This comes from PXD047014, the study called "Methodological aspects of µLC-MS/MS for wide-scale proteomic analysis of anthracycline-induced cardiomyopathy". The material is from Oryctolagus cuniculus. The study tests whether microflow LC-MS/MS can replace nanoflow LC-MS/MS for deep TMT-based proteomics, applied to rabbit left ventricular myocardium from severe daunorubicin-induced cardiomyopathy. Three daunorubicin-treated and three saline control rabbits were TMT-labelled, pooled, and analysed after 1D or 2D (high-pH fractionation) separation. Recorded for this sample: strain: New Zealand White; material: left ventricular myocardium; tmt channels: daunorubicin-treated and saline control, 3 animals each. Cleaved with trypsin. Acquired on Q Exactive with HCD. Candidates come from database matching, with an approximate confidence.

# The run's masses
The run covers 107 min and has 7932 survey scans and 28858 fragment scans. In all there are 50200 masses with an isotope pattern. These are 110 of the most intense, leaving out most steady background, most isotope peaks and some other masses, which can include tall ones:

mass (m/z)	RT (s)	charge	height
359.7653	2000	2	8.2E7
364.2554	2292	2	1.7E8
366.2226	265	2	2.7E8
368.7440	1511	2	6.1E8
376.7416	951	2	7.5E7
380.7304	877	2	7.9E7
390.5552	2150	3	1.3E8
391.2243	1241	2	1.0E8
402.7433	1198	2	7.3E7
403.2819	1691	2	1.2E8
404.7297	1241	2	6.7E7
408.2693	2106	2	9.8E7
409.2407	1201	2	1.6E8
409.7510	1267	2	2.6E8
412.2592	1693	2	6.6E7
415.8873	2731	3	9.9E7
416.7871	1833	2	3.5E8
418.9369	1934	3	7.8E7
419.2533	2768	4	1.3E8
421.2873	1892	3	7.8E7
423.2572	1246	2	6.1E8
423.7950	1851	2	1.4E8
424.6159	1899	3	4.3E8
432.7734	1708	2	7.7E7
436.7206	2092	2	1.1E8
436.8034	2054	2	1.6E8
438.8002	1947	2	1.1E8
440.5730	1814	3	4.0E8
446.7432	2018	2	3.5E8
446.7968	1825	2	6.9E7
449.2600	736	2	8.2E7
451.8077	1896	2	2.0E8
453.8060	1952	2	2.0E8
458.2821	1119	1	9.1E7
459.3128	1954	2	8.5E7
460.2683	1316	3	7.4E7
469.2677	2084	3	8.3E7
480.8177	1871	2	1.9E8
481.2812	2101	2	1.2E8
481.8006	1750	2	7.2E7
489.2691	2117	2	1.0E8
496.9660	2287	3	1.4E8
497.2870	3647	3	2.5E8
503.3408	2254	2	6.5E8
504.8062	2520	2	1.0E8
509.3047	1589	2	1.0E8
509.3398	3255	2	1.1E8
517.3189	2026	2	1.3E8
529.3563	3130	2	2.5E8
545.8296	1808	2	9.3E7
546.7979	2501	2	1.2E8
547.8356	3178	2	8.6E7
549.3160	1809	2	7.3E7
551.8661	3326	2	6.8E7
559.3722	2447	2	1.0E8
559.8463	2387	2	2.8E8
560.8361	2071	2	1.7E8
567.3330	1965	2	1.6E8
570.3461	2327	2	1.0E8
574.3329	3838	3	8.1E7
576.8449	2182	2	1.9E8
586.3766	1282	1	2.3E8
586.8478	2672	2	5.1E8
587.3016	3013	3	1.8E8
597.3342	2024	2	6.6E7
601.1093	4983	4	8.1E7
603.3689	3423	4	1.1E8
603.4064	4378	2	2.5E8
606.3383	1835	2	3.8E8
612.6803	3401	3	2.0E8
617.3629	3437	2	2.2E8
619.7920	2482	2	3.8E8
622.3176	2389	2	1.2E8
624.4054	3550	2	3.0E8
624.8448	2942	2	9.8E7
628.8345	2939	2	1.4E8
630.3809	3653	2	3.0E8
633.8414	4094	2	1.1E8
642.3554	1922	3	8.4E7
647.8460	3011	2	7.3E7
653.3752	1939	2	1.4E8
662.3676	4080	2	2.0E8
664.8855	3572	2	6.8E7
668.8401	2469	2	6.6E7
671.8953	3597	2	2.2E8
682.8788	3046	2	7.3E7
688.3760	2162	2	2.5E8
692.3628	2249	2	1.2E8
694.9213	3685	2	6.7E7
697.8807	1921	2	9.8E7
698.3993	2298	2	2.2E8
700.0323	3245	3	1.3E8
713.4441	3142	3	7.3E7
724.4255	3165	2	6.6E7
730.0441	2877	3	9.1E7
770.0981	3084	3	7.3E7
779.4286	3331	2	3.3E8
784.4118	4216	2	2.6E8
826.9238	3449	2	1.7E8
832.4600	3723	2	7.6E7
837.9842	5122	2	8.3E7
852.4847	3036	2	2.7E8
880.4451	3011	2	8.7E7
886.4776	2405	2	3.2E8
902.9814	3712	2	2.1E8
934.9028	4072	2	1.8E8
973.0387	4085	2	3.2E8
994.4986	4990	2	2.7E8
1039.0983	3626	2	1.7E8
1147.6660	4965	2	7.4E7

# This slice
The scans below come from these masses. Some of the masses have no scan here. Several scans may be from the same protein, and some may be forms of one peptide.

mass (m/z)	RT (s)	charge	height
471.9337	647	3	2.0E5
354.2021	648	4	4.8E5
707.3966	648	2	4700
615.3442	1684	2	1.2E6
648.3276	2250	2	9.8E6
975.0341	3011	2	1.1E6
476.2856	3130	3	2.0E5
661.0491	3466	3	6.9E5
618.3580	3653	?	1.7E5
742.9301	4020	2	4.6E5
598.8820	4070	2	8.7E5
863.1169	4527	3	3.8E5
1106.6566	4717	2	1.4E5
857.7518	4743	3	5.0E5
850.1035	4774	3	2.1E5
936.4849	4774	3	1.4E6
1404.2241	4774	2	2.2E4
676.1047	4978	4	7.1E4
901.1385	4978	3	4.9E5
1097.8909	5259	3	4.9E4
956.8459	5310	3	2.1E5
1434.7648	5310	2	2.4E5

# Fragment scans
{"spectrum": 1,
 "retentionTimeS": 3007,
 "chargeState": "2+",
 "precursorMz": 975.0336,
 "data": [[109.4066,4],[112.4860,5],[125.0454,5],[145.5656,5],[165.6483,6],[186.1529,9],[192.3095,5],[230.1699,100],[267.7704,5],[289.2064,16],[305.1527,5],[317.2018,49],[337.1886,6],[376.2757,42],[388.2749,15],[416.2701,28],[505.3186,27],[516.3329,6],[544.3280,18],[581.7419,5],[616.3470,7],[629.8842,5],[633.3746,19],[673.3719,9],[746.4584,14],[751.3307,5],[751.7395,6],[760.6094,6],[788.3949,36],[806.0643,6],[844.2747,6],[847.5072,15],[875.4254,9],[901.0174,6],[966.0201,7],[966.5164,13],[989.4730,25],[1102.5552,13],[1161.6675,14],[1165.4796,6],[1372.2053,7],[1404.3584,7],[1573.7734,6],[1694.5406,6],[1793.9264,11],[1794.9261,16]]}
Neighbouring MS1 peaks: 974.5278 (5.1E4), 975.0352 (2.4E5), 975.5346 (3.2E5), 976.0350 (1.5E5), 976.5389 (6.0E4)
Proposed sequence: [TMT6plex]-SVQEDSNLTLQEK[TMT6plex]
Certainty: 99%
Identified fragments: whole tag at 230.1699, b1 at 317.2018, y1 at 376.2757, b5 at 788.3949, b2 at 416.2701, y2 at 505.3186, b7 at 989.4730, y3 at 633.3746, b3 at 544.3280, a1 at 289.2064, y5 at 847.5072, a2 at 388.2749, y4 at 746.4584, y8 at 1161.6675, prec-NH3(2+) at 966.5164, b8 at 1102.5552, b6 at 875.4254, b4 at 673.3719, y3-NH3 at 616.3470, prec-H2O(2+) at 966.0201, a3 at 516.3329, b12 at 1573.7734

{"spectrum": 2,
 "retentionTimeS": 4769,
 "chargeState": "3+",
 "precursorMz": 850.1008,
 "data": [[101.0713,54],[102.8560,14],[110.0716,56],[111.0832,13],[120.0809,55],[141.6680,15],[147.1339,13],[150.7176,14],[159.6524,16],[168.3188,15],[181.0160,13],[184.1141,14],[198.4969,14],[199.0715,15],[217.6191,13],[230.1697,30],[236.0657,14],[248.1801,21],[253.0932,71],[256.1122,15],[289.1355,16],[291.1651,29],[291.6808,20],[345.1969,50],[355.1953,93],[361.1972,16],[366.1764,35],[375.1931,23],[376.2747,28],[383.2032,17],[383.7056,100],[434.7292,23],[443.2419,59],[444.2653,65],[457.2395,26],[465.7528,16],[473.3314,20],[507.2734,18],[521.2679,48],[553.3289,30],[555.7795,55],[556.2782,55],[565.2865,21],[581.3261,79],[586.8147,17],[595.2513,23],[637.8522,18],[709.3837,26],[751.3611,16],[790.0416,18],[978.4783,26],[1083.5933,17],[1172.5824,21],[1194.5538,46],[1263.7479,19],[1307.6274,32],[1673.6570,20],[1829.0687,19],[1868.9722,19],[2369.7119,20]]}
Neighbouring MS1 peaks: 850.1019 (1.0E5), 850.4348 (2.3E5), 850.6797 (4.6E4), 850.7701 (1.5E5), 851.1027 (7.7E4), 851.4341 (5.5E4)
Proposed sequence: [TMT6plex]-DVHQGFQSLLTDLNRPGMQY
Certainty: 99%
Identified fragments: b5(2+) at 383.7056, b4(2+) at 355.1953, b3 at 581.3261, b2 at 444.2653, immonium H at 110.0716, immonium F at 120.0809, b8-NH3(2+) at 556.2782, b8-H2O(2+) at 555.7795, immonium Q at 101.0713, b1 at 345.1969, b7(2+) at 521.2679, y10 at 1194.5538, y11 at 1307.6274, a3 at 553.3289, whole tag at 230.1697, b3(2+) at 291.1651, y8 at 978.4783, b6(2+) at 457.2395, b4 at 709.3837, b5-NH3(2+) at 375.1931, y5 at 595.2513, y6 at 751.3611

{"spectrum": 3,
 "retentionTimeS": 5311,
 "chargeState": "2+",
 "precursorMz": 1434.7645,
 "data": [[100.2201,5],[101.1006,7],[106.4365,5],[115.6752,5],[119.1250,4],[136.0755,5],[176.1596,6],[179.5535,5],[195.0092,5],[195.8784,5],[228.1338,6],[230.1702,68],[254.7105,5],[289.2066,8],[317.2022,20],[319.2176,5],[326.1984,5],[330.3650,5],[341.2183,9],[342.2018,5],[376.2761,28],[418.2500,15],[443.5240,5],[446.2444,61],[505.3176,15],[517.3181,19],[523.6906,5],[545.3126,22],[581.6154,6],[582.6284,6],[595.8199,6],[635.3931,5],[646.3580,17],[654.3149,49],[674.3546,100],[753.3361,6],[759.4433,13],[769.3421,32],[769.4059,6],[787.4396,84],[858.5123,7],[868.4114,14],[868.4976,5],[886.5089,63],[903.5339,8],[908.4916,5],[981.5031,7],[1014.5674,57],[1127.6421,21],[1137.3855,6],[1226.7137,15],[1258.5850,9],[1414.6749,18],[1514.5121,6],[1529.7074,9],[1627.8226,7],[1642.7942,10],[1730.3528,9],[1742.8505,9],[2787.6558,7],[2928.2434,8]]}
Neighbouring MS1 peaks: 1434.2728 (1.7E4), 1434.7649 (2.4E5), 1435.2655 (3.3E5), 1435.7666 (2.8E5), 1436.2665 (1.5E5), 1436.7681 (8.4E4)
Proposed sequence: [TMT6plex]-SEVELVQIVIDGVNYLVDC[Methylthio]EK[TMT6plex]
Certainty: 99%
Identified fragments: b4 at 674.3546, b5 at 787.4396, whole tag at 230.1702, b6 at 886.5089, b2 at 446.2444, b7 at 1014.5674, y3 at 654.3149, y4 at 769.3421, y1 at 376.2761, b3 at 545.3126, b8 at 1127.6421, b1 at 317.2022, a3 at 517.3181, y10 at 1414.6749, a4 at 646.3580, a2 at 418.2500, b9 at 1226.7137, y2 at 505.3176, y5 at 868.4114, a5 at 759.4433, y12 at 1642.7942, y11 at 1529.7074, internal LVQ at 341.2183, a1 at 289.2066, a6 at 858.5123, y6 at 981.5031, internal VQ at 228.1338, immonium Y at 136.0755, b6-H2O at 868.4976, internal VEL at 342.2018

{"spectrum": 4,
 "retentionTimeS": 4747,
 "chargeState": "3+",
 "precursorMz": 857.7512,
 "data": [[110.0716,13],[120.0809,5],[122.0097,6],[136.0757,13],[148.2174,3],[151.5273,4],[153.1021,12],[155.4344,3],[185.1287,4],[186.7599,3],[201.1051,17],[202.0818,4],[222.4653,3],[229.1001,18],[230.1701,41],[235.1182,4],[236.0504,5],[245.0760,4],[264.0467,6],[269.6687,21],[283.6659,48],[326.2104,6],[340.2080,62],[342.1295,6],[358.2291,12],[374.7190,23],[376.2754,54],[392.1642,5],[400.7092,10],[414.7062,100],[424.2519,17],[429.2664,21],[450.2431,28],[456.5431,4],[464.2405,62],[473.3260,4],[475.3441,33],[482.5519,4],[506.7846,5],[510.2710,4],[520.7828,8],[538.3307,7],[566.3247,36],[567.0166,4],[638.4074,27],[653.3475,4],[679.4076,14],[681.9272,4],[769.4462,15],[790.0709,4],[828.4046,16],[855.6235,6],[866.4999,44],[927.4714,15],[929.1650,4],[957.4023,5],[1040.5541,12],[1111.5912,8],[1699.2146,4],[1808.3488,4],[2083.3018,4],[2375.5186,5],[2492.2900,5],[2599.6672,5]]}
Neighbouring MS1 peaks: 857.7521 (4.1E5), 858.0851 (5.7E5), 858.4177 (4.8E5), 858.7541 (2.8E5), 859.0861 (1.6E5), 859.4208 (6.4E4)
Proposed sequence: [TMT6plex]-QAHLC[Methylthio]VLASNC[Methylthio]DEPMYVK[TMT6plex]
Certainty: 99%
Identified fragments: b5(2+) at 414.7062, b6(2+) at 464.2405, b4(2+) at 340.2080, y1 at 376.2754, b3(2+) at 283.6659, y5 at 866.4999, whole tag at 230.1701, b3 at 566.3247, y2 at 475.3441, y3 at 638.4074, b2 at 429.2664, internal PM at 229.1001, internal PM-CO at 201.1051, b5 at 828.4046, b6 at 927.4714, y4 at 769.4462, b4 at 679.4076, immonium Y at 136.0757, immonium H at 110.0716, b1 at 358.2291, b7 at 1040.5541, b8 at 1111.5912, b7(2+) at 520.7828, a3 at 538.3307, internal DEP at 342.1295, internal NC[Methylthio] at 264.0467, internal PMY at 392.1642, internal NC[Methylthio]-CO at 236.0504, internal LA at 185.1287, internal DE at 245.0760, internal SN at 202.0818

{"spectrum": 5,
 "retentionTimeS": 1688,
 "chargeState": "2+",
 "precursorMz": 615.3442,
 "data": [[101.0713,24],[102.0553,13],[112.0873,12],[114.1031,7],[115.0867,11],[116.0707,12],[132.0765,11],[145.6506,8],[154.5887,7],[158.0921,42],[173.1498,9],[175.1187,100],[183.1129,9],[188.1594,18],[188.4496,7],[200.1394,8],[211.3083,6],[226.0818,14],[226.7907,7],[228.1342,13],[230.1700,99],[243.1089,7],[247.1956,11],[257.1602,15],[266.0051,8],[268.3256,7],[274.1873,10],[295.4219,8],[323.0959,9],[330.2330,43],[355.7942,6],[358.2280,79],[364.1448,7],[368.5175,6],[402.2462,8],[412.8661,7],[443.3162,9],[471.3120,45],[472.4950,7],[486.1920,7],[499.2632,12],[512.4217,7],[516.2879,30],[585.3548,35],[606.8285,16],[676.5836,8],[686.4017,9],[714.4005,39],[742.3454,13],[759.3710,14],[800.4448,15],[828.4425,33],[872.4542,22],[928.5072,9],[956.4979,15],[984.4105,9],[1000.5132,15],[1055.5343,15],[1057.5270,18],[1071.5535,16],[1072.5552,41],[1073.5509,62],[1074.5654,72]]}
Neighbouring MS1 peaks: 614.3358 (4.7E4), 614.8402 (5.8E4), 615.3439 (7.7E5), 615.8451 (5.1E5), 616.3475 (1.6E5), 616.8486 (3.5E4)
Proposed sequence: [TMT6plex]-QLNENQVR
Certainty: 99%
Identified fragments: y1 at 175.1187, whole tag at 230.1700, b1 at 358.2280, b2 at 471.3120, a1 at 330.2330, y1-NH3 at 158.0921, b4 at 714.4005, b3 at 585.3548, b5 at 828.4425, y4 at 516.2879, immonium Q at 101.0713, y7 at 872.4542, prec-NH3(2+) at 606.8285, b6 at 956.4979, a5 at 800.4448, y2-NH3 at 257.1602, y6 at 759.3710, immonium E at 102.0553, internal LN at 228.1342, y6-NH3 at 742.3454, immonium R-NH3 at 112.0873, y4-NH3 at 499.2632, y2 at 274.1873, a6 at 928.5072, a2 at 443.3162, a4 at 686.4017, y3 at 402.2462, internal LN-CO at 200.1394, internal NENQ at 486.1920, internal NQ at 243.1089

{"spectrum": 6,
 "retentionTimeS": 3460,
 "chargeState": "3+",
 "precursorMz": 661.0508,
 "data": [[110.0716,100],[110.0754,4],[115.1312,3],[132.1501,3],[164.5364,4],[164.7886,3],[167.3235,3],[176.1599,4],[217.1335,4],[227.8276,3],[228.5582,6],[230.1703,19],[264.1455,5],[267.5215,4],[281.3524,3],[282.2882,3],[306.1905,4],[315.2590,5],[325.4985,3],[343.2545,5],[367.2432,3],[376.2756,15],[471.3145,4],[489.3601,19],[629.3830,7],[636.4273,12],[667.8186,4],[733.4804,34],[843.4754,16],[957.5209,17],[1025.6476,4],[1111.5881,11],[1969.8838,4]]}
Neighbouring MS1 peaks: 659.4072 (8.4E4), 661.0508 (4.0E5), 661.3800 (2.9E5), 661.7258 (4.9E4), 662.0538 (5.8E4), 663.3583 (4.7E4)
Proposed sequence: [TMT6plex]-IQTGVDNPGHPFIK[TMT6plex]
Certainty: 99%
Identified fragments: immonium H at 110.0716, y4 at 733.4804, y2 at 489.3601, whole tag at 230.1703, b7 at 957.5209, b6 at 843.4754, y1 at 376.2756, y3 at 636.4273, b9 at 1111.5881, b4 at 629.3830, b1 at 343.2545, a1 at 315.2590, b2 at 471.3145, y4(2+) at 367.2432

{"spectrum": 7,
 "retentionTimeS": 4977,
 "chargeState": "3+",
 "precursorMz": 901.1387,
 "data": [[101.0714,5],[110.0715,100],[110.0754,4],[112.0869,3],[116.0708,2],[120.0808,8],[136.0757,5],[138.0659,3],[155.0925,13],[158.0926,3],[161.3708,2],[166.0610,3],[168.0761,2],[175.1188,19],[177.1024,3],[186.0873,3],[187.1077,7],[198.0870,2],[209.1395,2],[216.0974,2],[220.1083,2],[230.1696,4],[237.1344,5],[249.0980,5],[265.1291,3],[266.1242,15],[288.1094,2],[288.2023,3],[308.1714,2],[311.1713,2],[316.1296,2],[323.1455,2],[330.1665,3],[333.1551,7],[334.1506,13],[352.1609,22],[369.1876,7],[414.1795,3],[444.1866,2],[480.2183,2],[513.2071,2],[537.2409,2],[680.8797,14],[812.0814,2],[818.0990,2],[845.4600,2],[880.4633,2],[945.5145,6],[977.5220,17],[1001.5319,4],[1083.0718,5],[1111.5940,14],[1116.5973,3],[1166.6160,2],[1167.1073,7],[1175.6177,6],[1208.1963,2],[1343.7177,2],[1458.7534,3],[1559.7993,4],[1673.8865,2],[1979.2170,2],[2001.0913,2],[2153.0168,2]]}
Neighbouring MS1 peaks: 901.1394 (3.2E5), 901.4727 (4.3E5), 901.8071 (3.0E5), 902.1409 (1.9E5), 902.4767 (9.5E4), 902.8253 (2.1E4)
Proposed sequence: DVHQGFQSLLTDLNRPGMQYLLR
Certainty: 90%
Identified fragments: immonium H at 110.0715, b3 at 352.1609, y1 at 175.1188, y8 at 977.5220, internal HQ at 266.1242, y19(2+) at 1111.5940, y11(2+) at 680.8797, b3-H2O at 334.1506, immonium F at 120.0808, internal QGF at 333.1551, a2 at 187.1077, y20-NH3(2+) at 1167.1073, y20(2+) at 1175.6177, y16(2+) at 945.5145, y18(2+) at 1083.0718, immonium Y at 136.0757, immonium Q at 101.0714, internal VH at 237.1344, y13-NH3 at 1559.7993, y9-NH3 at 1116.5973, y12-NH3 at 1458.7534, immonium R-NH3 at 112.0869, internal QG at 186.0873, y1-NH3 at 158.0926, y2 at 288.2023, internal LTD at 330.1665, internal PGMQ at 414.1795, b4 at 480.2183, y11-NH3 at 1343.7177, y14(2+) at 845.4600, internal QS-H2O at 198.0870, b5 at 537.2409, internal QS at 216.0974, internal VH-CO at 209.1395, y20-H2O(2+) at 1166.6160, y7 at 880.4633, internal HQG at 323.1455

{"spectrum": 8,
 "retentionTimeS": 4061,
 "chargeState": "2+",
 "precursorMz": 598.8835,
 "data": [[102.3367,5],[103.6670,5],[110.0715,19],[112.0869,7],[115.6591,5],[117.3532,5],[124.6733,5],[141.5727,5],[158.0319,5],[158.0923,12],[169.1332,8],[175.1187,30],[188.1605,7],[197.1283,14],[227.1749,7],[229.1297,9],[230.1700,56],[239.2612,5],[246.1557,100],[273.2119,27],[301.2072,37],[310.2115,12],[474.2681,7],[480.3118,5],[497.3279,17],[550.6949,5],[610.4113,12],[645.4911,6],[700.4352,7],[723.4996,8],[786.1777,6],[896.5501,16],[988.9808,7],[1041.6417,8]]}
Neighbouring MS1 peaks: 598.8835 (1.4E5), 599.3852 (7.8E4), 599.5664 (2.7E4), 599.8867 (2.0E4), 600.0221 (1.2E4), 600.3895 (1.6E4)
Proposed sequence: [TMT6plex]-APVILLDAR
Certainty: 99%
Identified fragments: y2 at 246.1557, whole tag at 230.1700, b1 at 301.2072, y1 at 175.1187, a1 at 273.2119, b3 at 497.3279, y8 at 896.5501, internal PV at 197.1283, y1-NH3 at 158.0923, b4 at 610.4113, internal PVI at 310.2115, y2-NH3 at 229.1297, internal PV-CO at 169.1332, b5 at 723.4996, y6 at 700.4352, immonium R-NH3 at 112.0869, y4 at 474.2681, internal IL at 227.1749

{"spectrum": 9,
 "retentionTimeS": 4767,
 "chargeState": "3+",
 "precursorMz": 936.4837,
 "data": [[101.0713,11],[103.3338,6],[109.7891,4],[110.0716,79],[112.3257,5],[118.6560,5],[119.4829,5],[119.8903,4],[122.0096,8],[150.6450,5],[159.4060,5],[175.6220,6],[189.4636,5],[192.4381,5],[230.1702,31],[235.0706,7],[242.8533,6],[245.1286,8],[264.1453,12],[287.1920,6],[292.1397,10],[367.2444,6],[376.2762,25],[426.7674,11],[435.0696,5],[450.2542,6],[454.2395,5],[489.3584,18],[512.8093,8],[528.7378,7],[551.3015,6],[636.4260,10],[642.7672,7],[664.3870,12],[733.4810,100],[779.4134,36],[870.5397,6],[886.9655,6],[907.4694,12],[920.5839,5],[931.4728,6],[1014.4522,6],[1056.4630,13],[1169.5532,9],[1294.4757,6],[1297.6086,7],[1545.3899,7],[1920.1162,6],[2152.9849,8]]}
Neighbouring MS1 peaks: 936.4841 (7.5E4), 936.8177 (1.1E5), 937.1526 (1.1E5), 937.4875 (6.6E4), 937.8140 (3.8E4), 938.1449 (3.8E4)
Relative to scan 6, the neutral mass is about 826.30 Da heavier. The peaks in common include that scan's y1, y2, y3, y4 and y4(2+). Shifted by that mass: that scan's b1 to 1169.5532 (b8 here), b2 to 1297.6086 (b9 here).
Proposed sequence: [TMT6plex]-GYTLDQC[Methylthio]IQTGVDNPGHPFIK[TMT6plex]
Certainty: 99%
Identified fragments: y4 at 733.4810, immonium H at 110.0716, b5 at 779.4134, whole tag at 230.1702, y1 at 376.2762, y2 at 489.3584, b7 at 1056.4630, b6 at 907.4694, b4 at 664.3870, immonium Q at 101.0713, internal PGH at 292.1397, y3 at 636.4260, b8 at 1169.5532, internal PF at 245.1286, y7(2+) at 512.8093, b9 at 1297.6086, y4(2+) at 367.2444, b2 at 450.2542, b1 at 287.1920, y5 at 870.5397, b3 at 551.3015

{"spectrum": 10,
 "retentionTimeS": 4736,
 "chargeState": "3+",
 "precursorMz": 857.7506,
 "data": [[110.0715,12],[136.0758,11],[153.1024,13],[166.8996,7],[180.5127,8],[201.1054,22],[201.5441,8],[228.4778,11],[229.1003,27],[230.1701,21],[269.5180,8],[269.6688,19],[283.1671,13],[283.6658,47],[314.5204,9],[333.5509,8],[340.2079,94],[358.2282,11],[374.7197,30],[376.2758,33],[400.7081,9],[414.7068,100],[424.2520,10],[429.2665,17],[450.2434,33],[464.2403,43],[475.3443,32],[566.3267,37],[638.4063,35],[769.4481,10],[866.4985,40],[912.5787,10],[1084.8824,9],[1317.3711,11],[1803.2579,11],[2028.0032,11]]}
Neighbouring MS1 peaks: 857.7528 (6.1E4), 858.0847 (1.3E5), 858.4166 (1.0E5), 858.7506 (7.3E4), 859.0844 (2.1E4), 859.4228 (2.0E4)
Same precursor as scan 4 and at about the same time. The peaks in common include that scan's b4(2+), b5(2+), b6(2+), y1, y2, y3, y4 and y5.
Proposed sequence: [TMT6plex]-QAHLC[Methylthio]VLASNC[Methylthio]DEPMYVK[TMT6plex]
Certainty: 99%
Identified fragments: b5(2+) at 414.7068, b4(2+) at 340.2079, b3(2+) at 283.6658, b6(2+) at 464.2403, y5 at 866.4985, b3 at 566.3267, y3 at 638.4063, y1 at 376.2758, y2 at 475.3443, internal PM at 229.1003, internal PM-CO at 201.1054, whole tag at 230.1701, b2 at 429.2665, immonium H at 110.0715, immonium Y at 136.0758, b1 at 358.2282, y4 at 769.4481

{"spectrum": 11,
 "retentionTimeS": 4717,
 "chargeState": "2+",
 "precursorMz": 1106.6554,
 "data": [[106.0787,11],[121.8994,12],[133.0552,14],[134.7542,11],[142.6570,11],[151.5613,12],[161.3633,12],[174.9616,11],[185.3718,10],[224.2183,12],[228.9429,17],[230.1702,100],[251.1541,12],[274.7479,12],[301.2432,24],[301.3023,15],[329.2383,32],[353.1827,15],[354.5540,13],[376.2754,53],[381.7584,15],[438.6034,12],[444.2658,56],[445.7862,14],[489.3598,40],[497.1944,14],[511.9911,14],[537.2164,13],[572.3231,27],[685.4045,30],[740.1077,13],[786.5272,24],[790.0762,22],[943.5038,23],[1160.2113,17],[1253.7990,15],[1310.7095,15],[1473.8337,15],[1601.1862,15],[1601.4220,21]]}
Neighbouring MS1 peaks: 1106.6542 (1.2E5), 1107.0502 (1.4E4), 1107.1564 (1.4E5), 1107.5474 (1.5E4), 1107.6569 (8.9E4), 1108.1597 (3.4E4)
Proposed sequence: [TMT6plex]-VDQIQEIVTGNPTVIK[TMT6plex]
Certainty: 85%
Identified fragments: whole tag at 230.1702, b2 at 444.2658, y1 at 376.2754, y2 at 489.3598, b1 at 329.2383, b4 at 685.4045, b3 at 572.3231, y5 at 786.5272, a1 at 301.2432

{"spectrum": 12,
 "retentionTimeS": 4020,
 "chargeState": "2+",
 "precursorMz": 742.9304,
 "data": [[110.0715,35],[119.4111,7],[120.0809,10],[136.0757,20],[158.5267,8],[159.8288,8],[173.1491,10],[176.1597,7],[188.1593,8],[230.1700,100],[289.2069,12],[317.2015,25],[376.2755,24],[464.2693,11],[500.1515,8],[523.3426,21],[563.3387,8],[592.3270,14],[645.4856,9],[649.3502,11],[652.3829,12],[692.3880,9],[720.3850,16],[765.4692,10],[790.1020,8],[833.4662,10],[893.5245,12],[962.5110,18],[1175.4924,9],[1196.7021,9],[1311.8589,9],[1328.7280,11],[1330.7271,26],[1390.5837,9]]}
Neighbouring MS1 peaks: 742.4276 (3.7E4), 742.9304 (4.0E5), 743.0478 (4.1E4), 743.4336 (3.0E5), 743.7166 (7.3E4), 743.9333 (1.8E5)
Proposed sequence: [TMT6plex]-SFQGALEFK[TMT6plex]
Certainty: 99%
Identified fragments: whole tag at 230.1700, b1 at 317.2015, y1 at 376.2755, y2 at 523.3426, b7 at 962.5110, b5 at 720.3850, b3 at 592.3270, a1 at 289.2069, y3 at 652.3829, y6 at 893.5245, b2 at 464.2693, b4 at 649.3502, immonium F at 120.0809, y4 at 765.4692, b6 at 833.4662, a5 at 692.3880

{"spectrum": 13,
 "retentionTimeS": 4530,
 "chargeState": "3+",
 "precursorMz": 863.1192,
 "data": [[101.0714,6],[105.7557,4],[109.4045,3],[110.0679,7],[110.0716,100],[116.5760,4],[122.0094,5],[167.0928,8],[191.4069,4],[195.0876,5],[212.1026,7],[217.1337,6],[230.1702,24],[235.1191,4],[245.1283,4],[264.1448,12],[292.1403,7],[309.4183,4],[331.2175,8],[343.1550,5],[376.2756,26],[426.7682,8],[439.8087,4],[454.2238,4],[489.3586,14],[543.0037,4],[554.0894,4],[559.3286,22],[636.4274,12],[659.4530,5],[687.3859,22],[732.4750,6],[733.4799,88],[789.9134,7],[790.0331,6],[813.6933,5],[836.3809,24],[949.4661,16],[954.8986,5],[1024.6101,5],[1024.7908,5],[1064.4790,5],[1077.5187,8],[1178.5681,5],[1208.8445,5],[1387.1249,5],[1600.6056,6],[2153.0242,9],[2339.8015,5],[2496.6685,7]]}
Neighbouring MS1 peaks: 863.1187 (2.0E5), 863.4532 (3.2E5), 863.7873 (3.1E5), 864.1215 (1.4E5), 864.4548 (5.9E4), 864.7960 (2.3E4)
Compared with scan 9, this peptide measures about 220.09 Da lighter. Shared peaks include scan 9's y1, y2, y3 and y4. Moved by the same mass: scan 9's b3 to 331.2175 (b1 here), b5 to 559.3286 (b3 here), b6 to 687.3859 (b4 here), b7 to 836.3809 (b5 here), b8 to 949.4661 (b6 here).
Proposed sequence: [TMT6plex]-TLDQC[Methylthio]IQTGVDNPGHPFIK[TMT6plex]
Certainty: 99%
Identified fragments: immonium H at 110.0716, y4 at 733.4799, y1 at 376.2756, whole tag at 230.1702, b5 at 836.3809, b3 at 559.3286, b4 at 687.3859, b6 at 949.4661, y2 at 489.3586, y3 at 636.4274, b1 at 331.2175, internal GH-CO at 167.0928, b7 at 1077.5187, internal PGH at 292.1403, internal NP at 212.1026, internal PF-CO at 217.1337, immonium Q at 101.0714, y7 at 1024.6101, internal GH at 195.0876, b8 at 1178.5681, internal HP at 235.1191, internal PF at 245.1283

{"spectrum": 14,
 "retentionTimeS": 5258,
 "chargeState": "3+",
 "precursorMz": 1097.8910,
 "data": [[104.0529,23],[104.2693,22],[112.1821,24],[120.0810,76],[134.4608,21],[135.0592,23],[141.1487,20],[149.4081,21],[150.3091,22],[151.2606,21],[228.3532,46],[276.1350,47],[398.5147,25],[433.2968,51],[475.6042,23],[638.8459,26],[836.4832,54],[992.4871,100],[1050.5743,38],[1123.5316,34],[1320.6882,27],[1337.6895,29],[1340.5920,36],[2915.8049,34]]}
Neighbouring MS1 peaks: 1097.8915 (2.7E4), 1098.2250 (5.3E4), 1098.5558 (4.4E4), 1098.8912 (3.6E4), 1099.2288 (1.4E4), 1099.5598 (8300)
Proposed sequence: [TMT6plex]-LQENYDMESVFQQLGMVDVFQQGK[TMT6plex]
Certainty: 90%
Identified fragments: b6 at 992.4871, immonium F at 120.0810, y5 at 836.4832, y2 at 433.2968, internal FQ at 276.1350, y7 at 1050.5743, b7 at 1123.5316, y10 at 1337.6895, y10-NH3 at 1320.6882, immonium M at 104.0529

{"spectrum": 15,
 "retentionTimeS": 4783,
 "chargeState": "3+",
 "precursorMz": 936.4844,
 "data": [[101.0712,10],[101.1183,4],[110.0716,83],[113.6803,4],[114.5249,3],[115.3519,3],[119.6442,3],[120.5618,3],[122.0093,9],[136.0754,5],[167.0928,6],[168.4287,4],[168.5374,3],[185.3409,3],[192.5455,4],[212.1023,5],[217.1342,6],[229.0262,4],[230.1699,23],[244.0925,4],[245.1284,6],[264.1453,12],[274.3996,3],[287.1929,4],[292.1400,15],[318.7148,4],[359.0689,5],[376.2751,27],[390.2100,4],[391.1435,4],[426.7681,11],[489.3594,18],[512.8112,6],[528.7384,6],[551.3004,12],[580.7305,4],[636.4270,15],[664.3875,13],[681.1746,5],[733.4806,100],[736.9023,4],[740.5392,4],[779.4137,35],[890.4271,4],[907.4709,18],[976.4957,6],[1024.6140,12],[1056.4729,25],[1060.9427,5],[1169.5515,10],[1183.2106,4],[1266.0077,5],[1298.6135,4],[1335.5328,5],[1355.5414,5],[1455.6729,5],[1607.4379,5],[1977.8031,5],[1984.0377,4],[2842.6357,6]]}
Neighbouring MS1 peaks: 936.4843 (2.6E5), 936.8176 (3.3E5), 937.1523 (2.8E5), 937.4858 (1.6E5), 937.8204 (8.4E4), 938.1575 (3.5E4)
Same precursor as scan 9 and at about the same time. Recurring here: that scan's b6, b7, b8, y1, y2, y3, y4 and y7(2+).
Proposed sequence: [TMT6plex]-GYTLDQC[Methylthio]IQTGVDNPGHPFIK[TMT6plex]
Certainty: 99%
Identified fragments: y4 at 733.4806, immonium H at 110.0716, b5 at 779.4137, y1 at 376.2751, b7 at 1056.4729, whole tag at 230.1699, y2 at 489.3594, b6 at 907.4709, y3 at 636.4270, internal PGH at 292.1400, b4 at 664.3875, b3 at 551.3004, y7 at 1024.6140, immonium Q at 101.0712, b8 at 1169.5515, internal PF-CO at 217.1342, internal PF at 245.1284, y7(2+) at 512.8112, immonium Y at 136.0754, internal NP at 212.1023, b11 at 1455.6729, internal QC[Methylthio]I at 391.1435, b1 at 287.1929, internal DQ at 244.0925, y3(2+) at 318.7148

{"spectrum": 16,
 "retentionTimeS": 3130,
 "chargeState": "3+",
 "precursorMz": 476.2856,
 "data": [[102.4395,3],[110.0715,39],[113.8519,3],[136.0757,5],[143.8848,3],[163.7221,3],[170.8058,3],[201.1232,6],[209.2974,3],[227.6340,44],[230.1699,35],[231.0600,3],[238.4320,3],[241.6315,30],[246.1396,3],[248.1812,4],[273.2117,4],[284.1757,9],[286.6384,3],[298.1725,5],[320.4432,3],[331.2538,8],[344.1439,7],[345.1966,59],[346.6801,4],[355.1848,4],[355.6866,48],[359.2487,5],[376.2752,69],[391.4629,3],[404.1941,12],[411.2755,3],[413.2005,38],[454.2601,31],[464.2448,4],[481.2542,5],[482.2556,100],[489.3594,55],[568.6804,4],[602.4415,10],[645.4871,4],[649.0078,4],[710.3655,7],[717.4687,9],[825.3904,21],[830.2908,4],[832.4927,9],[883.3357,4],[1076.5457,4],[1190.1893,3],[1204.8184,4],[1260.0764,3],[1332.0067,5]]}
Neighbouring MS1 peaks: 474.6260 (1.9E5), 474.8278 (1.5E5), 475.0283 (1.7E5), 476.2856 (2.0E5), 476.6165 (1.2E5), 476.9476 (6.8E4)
Proposed sequence: [TMT6plex]-DHIDDIIK[TMT6plex]
Certainty: 90%
Identified fragments: b2 at 482.2556, y1 at 376.2752, b1 at 345.1966, y2 at 489.3594, b4(2+) at 355.6866, immonium H at 110.0715, b5(2+) at 413.2005, whole tag at 230.1699, a2 at 454.2601, b2(2+) at 241.6315, b5 at 825.3904, b5-H2O(2+) at 404.1941, y3 at 602.4415, y4 at 717.4687, y5 at 832.4927, internal IDD at 344.1439, b4 at 710.3655, y1-NH3 at 359.2487, b3(2+) at 298.1725, b4-H2O(2+) at 346.6801, b2-H2O at 464.2448, internal DD at 231.0600

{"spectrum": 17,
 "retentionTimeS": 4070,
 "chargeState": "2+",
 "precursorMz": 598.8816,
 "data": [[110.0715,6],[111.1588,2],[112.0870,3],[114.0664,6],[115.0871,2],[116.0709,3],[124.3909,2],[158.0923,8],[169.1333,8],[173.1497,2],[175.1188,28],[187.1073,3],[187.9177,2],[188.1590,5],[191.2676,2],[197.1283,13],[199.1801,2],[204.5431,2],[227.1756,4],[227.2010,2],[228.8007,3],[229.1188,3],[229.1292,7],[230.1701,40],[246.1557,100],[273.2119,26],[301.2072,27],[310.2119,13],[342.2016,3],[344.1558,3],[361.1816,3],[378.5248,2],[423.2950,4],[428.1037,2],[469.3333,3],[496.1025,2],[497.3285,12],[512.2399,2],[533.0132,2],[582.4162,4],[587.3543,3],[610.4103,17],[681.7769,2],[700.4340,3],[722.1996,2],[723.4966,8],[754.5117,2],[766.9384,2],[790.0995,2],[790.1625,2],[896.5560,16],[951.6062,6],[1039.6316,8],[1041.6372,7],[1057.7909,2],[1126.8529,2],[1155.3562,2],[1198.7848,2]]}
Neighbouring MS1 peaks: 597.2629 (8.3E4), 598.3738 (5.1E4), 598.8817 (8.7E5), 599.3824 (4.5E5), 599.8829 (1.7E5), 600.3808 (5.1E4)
Same precursor as scan 8 and at about the same time. The peaks in common include that scan's b1, b3, b4, b5, y1, y2, y6 and y8.
Proposed sequence: [TMT6plex]-APVILLDAR
Certainty: 99%
Identified fragments: y2 at 246.1557, whole tag at 230.1701, y1 at 175.1188, b1 at 301.2072, a1 at 273.2119, b4 at 610.4103, y8 at 896.5560, internal PVI at 310.2119, internal PV at 197.1283, b3 at 497.3285, b5 at 723.4966, y1-NH3 at 158.0923, internal PV-CO at 169.1333, y2-NH3 at 229.1292, b7 at 951.6062, internal PVIL at 423.2950, a4 at 582.4162, internal IL at 227.1756, internal LLD at 342.2016, y3 at 361.1816, y3-NH3 at 344.1558, y6 at 700.4340, y5 at 587.3543, immonium R-NH3 at 112.0870, internal LD at 229.1188, a3 at 469.3333, internal IL-CO at 199.1801

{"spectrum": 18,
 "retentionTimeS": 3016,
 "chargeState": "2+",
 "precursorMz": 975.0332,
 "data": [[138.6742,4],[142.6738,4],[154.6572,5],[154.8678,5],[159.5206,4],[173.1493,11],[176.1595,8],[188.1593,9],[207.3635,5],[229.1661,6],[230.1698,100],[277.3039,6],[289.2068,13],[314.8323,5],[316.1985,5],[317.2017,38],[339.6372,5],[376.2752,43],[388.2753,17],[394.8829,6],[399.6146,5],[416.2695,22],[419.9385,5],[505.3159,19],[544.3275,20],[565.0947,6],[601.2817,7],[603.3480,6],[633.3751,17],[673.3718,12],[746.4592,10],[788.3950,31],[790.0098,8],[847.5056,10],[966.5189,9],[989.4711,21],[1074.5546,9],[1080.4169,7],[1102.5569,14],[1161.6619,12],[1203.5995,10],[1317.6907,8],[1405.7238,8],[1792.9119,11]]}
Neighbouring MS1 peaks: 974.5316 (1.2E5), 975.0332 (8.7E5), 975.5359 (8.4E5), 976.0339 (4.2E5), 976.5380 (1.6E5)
The same precursor as scan 1 and at about the same time. Recurring here: scan 1's b7, b8, y1, y2, y3, y4, y5 and y8.
Proposed sequence: [TMT6plex]-SVQEDSNLTLQEK[TMT6plex]
Certainty: 99%
Identified fragments: whole tag at 230.1698, y1 at 376.2752, b1 at 317.2017, b5 at 788.3950, b2 at 416.2695, b7 at 989.4711, b3 at 544.3275, y2 at 505.3159, y3 at 633.3751, a2 at 388.2753, b8 at 1102.5569, a1 at 289.2068, b4 at 673.3718, y8 at 1161.6619, y4 at 746.4592, y5 at 847.5056, b9 at 1203.5995, a8 at 1074.5546, prec-NH3(2+) at 966.5189, y10 at 1405.7238

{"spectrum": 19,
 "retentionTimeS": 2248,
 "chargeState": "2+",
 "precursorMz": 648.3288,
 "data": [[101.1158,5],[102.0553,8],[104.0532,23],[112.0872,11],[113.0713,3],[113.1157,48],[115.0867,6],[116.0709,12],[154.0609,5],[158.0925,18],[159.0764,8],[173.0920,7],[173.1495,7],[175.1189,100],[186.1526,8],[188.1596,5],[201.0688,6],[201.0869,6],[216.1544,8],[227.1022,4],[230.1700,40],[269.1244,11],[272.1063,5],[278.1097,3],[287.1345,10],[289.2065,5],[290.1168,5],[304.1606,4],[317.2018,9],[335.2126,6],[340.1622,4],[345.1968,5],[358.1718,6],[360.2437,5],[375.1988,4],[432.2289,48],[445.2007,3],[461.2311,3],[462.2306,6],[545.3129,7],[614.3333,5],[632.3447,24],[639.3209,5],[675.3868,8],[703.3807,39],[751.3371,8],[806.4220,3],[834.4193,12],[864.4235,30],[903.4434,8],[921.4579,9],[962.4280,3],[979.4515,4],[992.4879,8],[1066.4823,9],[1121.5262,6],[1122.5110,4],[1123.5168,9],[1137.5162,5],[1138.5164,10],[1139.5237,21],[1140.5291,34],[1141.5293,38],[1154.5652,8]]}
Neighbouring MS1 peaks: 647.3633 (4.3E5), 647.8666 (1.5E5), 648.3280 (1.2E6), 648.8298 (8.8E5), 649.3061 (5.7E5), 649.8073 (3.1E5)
Proposed sequence: [TMT6plex]-SDLSAMSAER
Certainty: 99%
Identified fragments: y1 at 175.1189, b2 at 432.2289, whole tag at 230.1700, b5 at 703.3807, y8 at 864.4235, b4 at 632.3447, immonium M at 104.0532, y1-NH3 at 158.0925, b6 at 834.4193, immonium R-NH3 at 112.0872, y2-NH3 at 287.1345, b7 at 921.4579, b1 at 317.2018, b8 at 992.4879, a5 at 675.3868, y7 at 751.3371, internal SA at 159.0764, immonium E at 102.0553, b7-H2O at 903.4434, b3 at 545.3129, internal AE-CO at 173.0920, y4 at 462.2306, internal AE at 201.0869, b9 at 1121.5262, y3-NH3 at 358.1718, a1 at 289.2065, internal SAM-H2O at 272.1063, internal SAM at 290.1168, b4-H2O at 614.3333, prec-H2O(2+) at 639.3209, y2 at 304.1606, y9 at 979.4515, y3 at 375.1988, y9-NH3 at 962.4280, a6 at 806.4220, y4-NH3 at 445.2007

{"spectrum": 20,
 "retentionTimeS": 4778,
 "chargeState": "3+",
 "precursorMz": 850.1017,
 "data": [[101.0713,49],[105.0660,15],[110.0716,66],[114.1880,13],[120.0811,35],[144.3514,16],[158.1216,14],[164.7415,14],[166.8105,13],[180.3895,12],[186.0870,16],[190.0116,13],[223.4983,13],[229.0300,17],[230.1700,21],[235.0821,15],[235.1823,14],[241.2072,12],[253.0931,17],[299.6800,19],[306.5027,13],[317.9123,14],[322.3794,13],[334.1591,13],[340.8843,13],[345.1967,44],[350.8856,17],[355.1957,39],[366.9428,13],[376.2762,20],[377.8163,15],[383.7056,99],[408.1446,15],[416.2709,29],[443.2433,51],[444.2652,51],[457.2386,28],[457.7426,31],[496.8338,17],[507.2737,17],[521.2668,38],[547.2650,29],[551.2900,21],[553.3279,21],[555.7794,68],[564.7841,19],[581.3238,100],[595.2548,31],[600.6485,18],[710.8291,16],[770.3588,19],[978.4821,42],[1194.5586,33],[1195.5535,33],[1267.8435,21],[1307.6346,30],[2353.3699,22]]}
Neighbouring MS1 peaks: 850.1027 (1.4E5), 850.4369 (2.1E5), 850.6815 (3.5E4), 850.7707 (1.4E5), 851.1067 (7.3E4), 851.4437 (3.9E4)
The same precursor as scan 2 and at about the same time. Recurring here: that scan's b4(2+), b5(2+), b6(2+), b7(2+), y5, y8, y10 and y11.
Proposed sequence: [TMT6plex]-DVHQGFQSLLTDLNRPGMQY
Certainty: 99%
Identified fragments: b3 at 581.3238, b5(2+) at 383.7056, b8-H2O(2+) at 555.7794, immonium H at 110.0716, b2 at 444.2652, immonium Q at 101.0713, b1 at 345.1967, y8 at 978.4821, b4(2+) at 355.1957, b7(2+) at 521.2668, immonium F at 120.0811, y10 isotope at 1195.5535, y10 at 1194.5586, b6(2+) isotope at 457.7426, y5 at 595.2548, y11 at 1307.6346, a2 at 416.2709, b6(2+) at 457.2386, whole tag at 230.1700, a3 at 553.3279, b8(2+) at 564.7841, internal QG at 186.0870

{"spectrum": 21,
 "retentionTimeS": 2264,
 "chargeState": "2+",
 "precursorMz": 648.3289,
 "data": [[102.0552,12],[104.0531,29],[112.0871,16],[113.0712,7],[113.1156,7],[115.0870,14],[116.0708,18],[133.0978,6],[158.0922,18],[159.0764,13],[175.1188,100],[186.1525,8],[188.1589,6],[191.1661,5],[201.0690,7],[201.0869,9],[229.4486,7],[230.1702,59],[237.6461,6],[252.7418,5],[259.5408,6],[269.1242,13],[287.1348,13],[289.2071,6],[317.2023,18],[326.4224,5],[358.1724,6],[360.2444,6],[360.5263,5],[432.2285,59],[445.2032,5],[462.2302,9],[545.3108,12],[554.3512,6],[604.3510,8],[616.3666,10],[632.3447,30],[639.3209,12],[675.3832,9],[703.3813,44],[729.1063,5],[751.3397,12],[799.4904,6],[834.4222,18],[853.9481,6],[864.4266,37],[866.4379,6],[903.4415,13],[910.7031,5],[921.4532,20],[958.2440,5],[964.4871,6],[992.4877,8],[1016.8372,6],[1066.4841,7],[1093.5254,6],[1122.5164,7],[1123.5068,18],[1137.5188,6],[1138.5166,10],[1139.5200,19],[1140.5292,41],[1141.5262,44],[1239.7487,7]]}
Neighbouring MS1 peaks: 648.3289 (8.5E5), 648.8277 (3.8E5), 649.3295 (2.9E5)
Same precursor as scan 19 and at about the same time. Shared peaks include that scan's b5, b6, b7, b8, y1, y4, y7 and y8.
Proposed sequence: [TMT6plex]-SDLSAMSAER
Certainty: 99%
Identified fragments: y1 at 175.1188, b2 at 432.2285, whole tag at 230.1702, b5 at 703.3813, y8 at 864.4266, b4 at 632.3447, immonium M at 104.0531, b7 at 921.4532, b6 at 834.4222, y1-NH3 at 158.0922, b1 at 317.2023, immonium R-NH3 at 112.0871, y2-NH3 at 287.1348, b7-H2O at 903.4415, internal SA at 159.0764, b3 at 545.3108, immonium E at 102.0552, prec-H2O(2+) at 639.3209, y7 at 751.3397, a5 at 675.3832, internal AE at 201.0869, y4 at 462.2302, b8 at 992.4877, a4 at 604.3510, y3-NH3 at 358.1724, a1 at 289.2071, y4-NH3 at 445.2032

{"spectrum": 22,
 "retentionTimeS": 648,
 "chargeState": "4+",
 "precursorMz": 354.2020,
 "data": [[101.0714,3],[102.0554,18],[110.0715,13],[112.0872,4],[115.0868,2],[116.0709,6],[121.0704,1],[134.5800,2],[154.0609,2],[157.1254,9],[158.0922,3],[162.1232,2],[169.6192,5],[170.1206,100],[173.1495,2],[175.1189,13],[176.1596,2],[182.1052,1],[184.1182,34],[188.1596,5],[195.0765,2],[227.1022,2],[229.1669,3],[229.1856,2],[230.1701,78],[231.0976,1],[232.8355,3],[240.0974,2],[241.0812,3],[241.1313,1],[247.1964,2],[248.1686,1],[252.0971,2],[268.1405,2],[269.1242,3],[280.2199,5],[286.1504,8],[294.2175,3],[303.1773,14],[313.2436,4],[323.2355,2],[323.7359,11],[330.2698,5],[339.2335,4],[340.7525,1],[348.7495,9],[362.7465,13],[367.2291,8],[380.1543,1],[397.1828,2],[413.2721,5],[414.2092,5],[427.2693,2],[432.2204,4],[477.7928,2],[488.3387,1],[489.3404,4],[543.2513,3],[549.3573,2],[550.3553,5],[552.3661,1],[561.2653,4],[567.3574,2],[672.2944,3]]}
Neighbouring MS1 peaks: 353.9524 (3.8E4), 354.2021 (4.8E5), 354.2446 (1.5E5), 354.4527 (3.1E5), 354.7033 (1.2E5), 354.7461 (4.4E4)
Proposed sequence: [TMT6plex]-HK[TMT6plex]EEEQR
Certainty: 99%
Identified fragments: whole tag at 230.1701, b1(2+) at 184.1182, immonium E at 102.0554, y2 at 303.1773, y1 at 175.1189, b2(2+) at 362.7465, immonium H at 110.0715, b1 at 367.2291, y2-NH3 at 286.1504, y3-H2O at 414.2092, a1 at 339.2335, y4 at 561.2653, y3 at 432.2204, immonium R-NH3 at 112.0872, y1-NH3 at 158.0922, y4-H2O at 543.2513, immonium Q at 101.0714, y5-H2O at 672.2944, b3(2+) at 427.2693

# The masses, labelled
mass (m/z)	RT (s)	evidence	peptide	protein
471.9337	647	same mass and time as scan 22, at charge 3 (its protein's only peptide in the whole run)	[TMT6plex]-HK[TMT6plex]EEEQR	OPA3 (rests on one peptide)
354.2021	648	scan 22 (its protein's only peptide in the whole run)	[TMT6plex]-HK[TMT6plex]EEEQR	OPA3 (rests on one peptide)
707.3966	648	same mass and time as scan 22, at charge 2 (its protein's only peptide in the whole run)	[TMT6plex]-HK[TMT6plex]EEEQR	OPA3 (rests on one peptide)
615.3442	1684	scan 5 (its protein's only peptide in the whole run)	[TMT6plex]-QLNENQVR	PPP2CB (rests on one peptide)
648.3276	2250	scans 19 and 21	[TMT6plex]-SDLSAMSAER	SERPINB9
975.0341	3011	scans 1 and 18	[TMT6plex]-SVQEDSNLTLQEK[TMT6plex]	IQGAP1
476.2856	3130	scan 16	[TMT6plex]-DHIDDIIK[TMT6plex]	IQGAP1
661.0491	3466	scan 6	[TMT6plex]-IQTGVDNPGHPFIK[TMT6plex]	CKMT2
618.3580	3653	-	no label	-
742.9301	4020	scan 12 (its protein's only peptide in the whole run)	[TMT6plex]-SFQGALEFK[TMT6plex]	ABCB10 (rests on one peptide)
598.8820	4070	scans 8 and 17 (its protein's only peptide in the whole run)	[TMT6plex]-APVILLDAR	PPM1F (rests on one peptide)
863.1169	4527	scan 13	[TMT6plex]-TLDQC[Methylthio]IQTGVDNPGHPFIK[TMT6plex]	CKMT2
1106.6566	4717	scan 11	[TMT6plex]-VDQIQEIVTGNPTVIK[TMT6plex]	IQGAP1
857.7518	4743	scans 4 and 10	[TMT6plex]-QAHLC[Methylthio]VLASNC[Methylthio]DEPMYVK[TMT6plex]	RPS12
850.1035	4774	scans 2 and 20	[TMT6plex]-DVHQGFQSLLTDLNRPGMQY	SERPINB9
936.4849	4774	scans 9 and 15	[TMT6plex]-GYTLDQC[Methylthio]IQTGVDNPGHPFIK[TMT6plex]	CKMT2
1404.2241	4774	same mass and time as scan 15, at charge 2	[TMT6plex]-GYTLDQC[Methylthio]IQTGVDNPGHPFIK[TMT6plex]	CKMT2
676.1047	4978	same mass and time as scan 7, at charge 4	DVHQGFQSLLTDLNRPGMQYLLR	SERPINB9
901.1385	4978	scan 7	DVHQGFQSLLTDLNRPGMQYLLR	SERPINB9
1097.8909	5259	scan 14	[TMT6plex]-LQENYDMESVFQQLGMVDVFQQGK[TMT6plex]	SERPINB9
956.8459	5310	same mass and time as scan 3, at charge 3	[TMT6plex]-SEVELVQIVIDGVNYLVDC[Methylthio]EK[TMT6plex]	CKMT2
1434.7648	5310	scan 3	[TMT6plex]-SEVELVQIVIDGVNYLVDC[Methylthio]EK[TMT6plex]	CKMT2

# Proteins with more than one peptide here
- Scans 1, 11, 16 and 18: 3 peptides of Ras GTPase-activating-like protein IQGAP1 (IQGAP1, U3KM82). These scans cover residues 904-911, 1108-1123 and 1513-1525 of its 1727 residues.
- Scans 2, 7, 14, 19, 20 and 21: 4 peptides of Serpin family B member 9 (SERPINB9, G1SN70). These scans cover residues 65-87 and 274-307 of its 376 residues.
- Scans 3, 6, 9, 13 and 15: 4 peptides of Creatine kinase S-type, mitochondrial (CKMT2, O77814). These scans cover residues 84-104 and 379-399 of its 419 residues.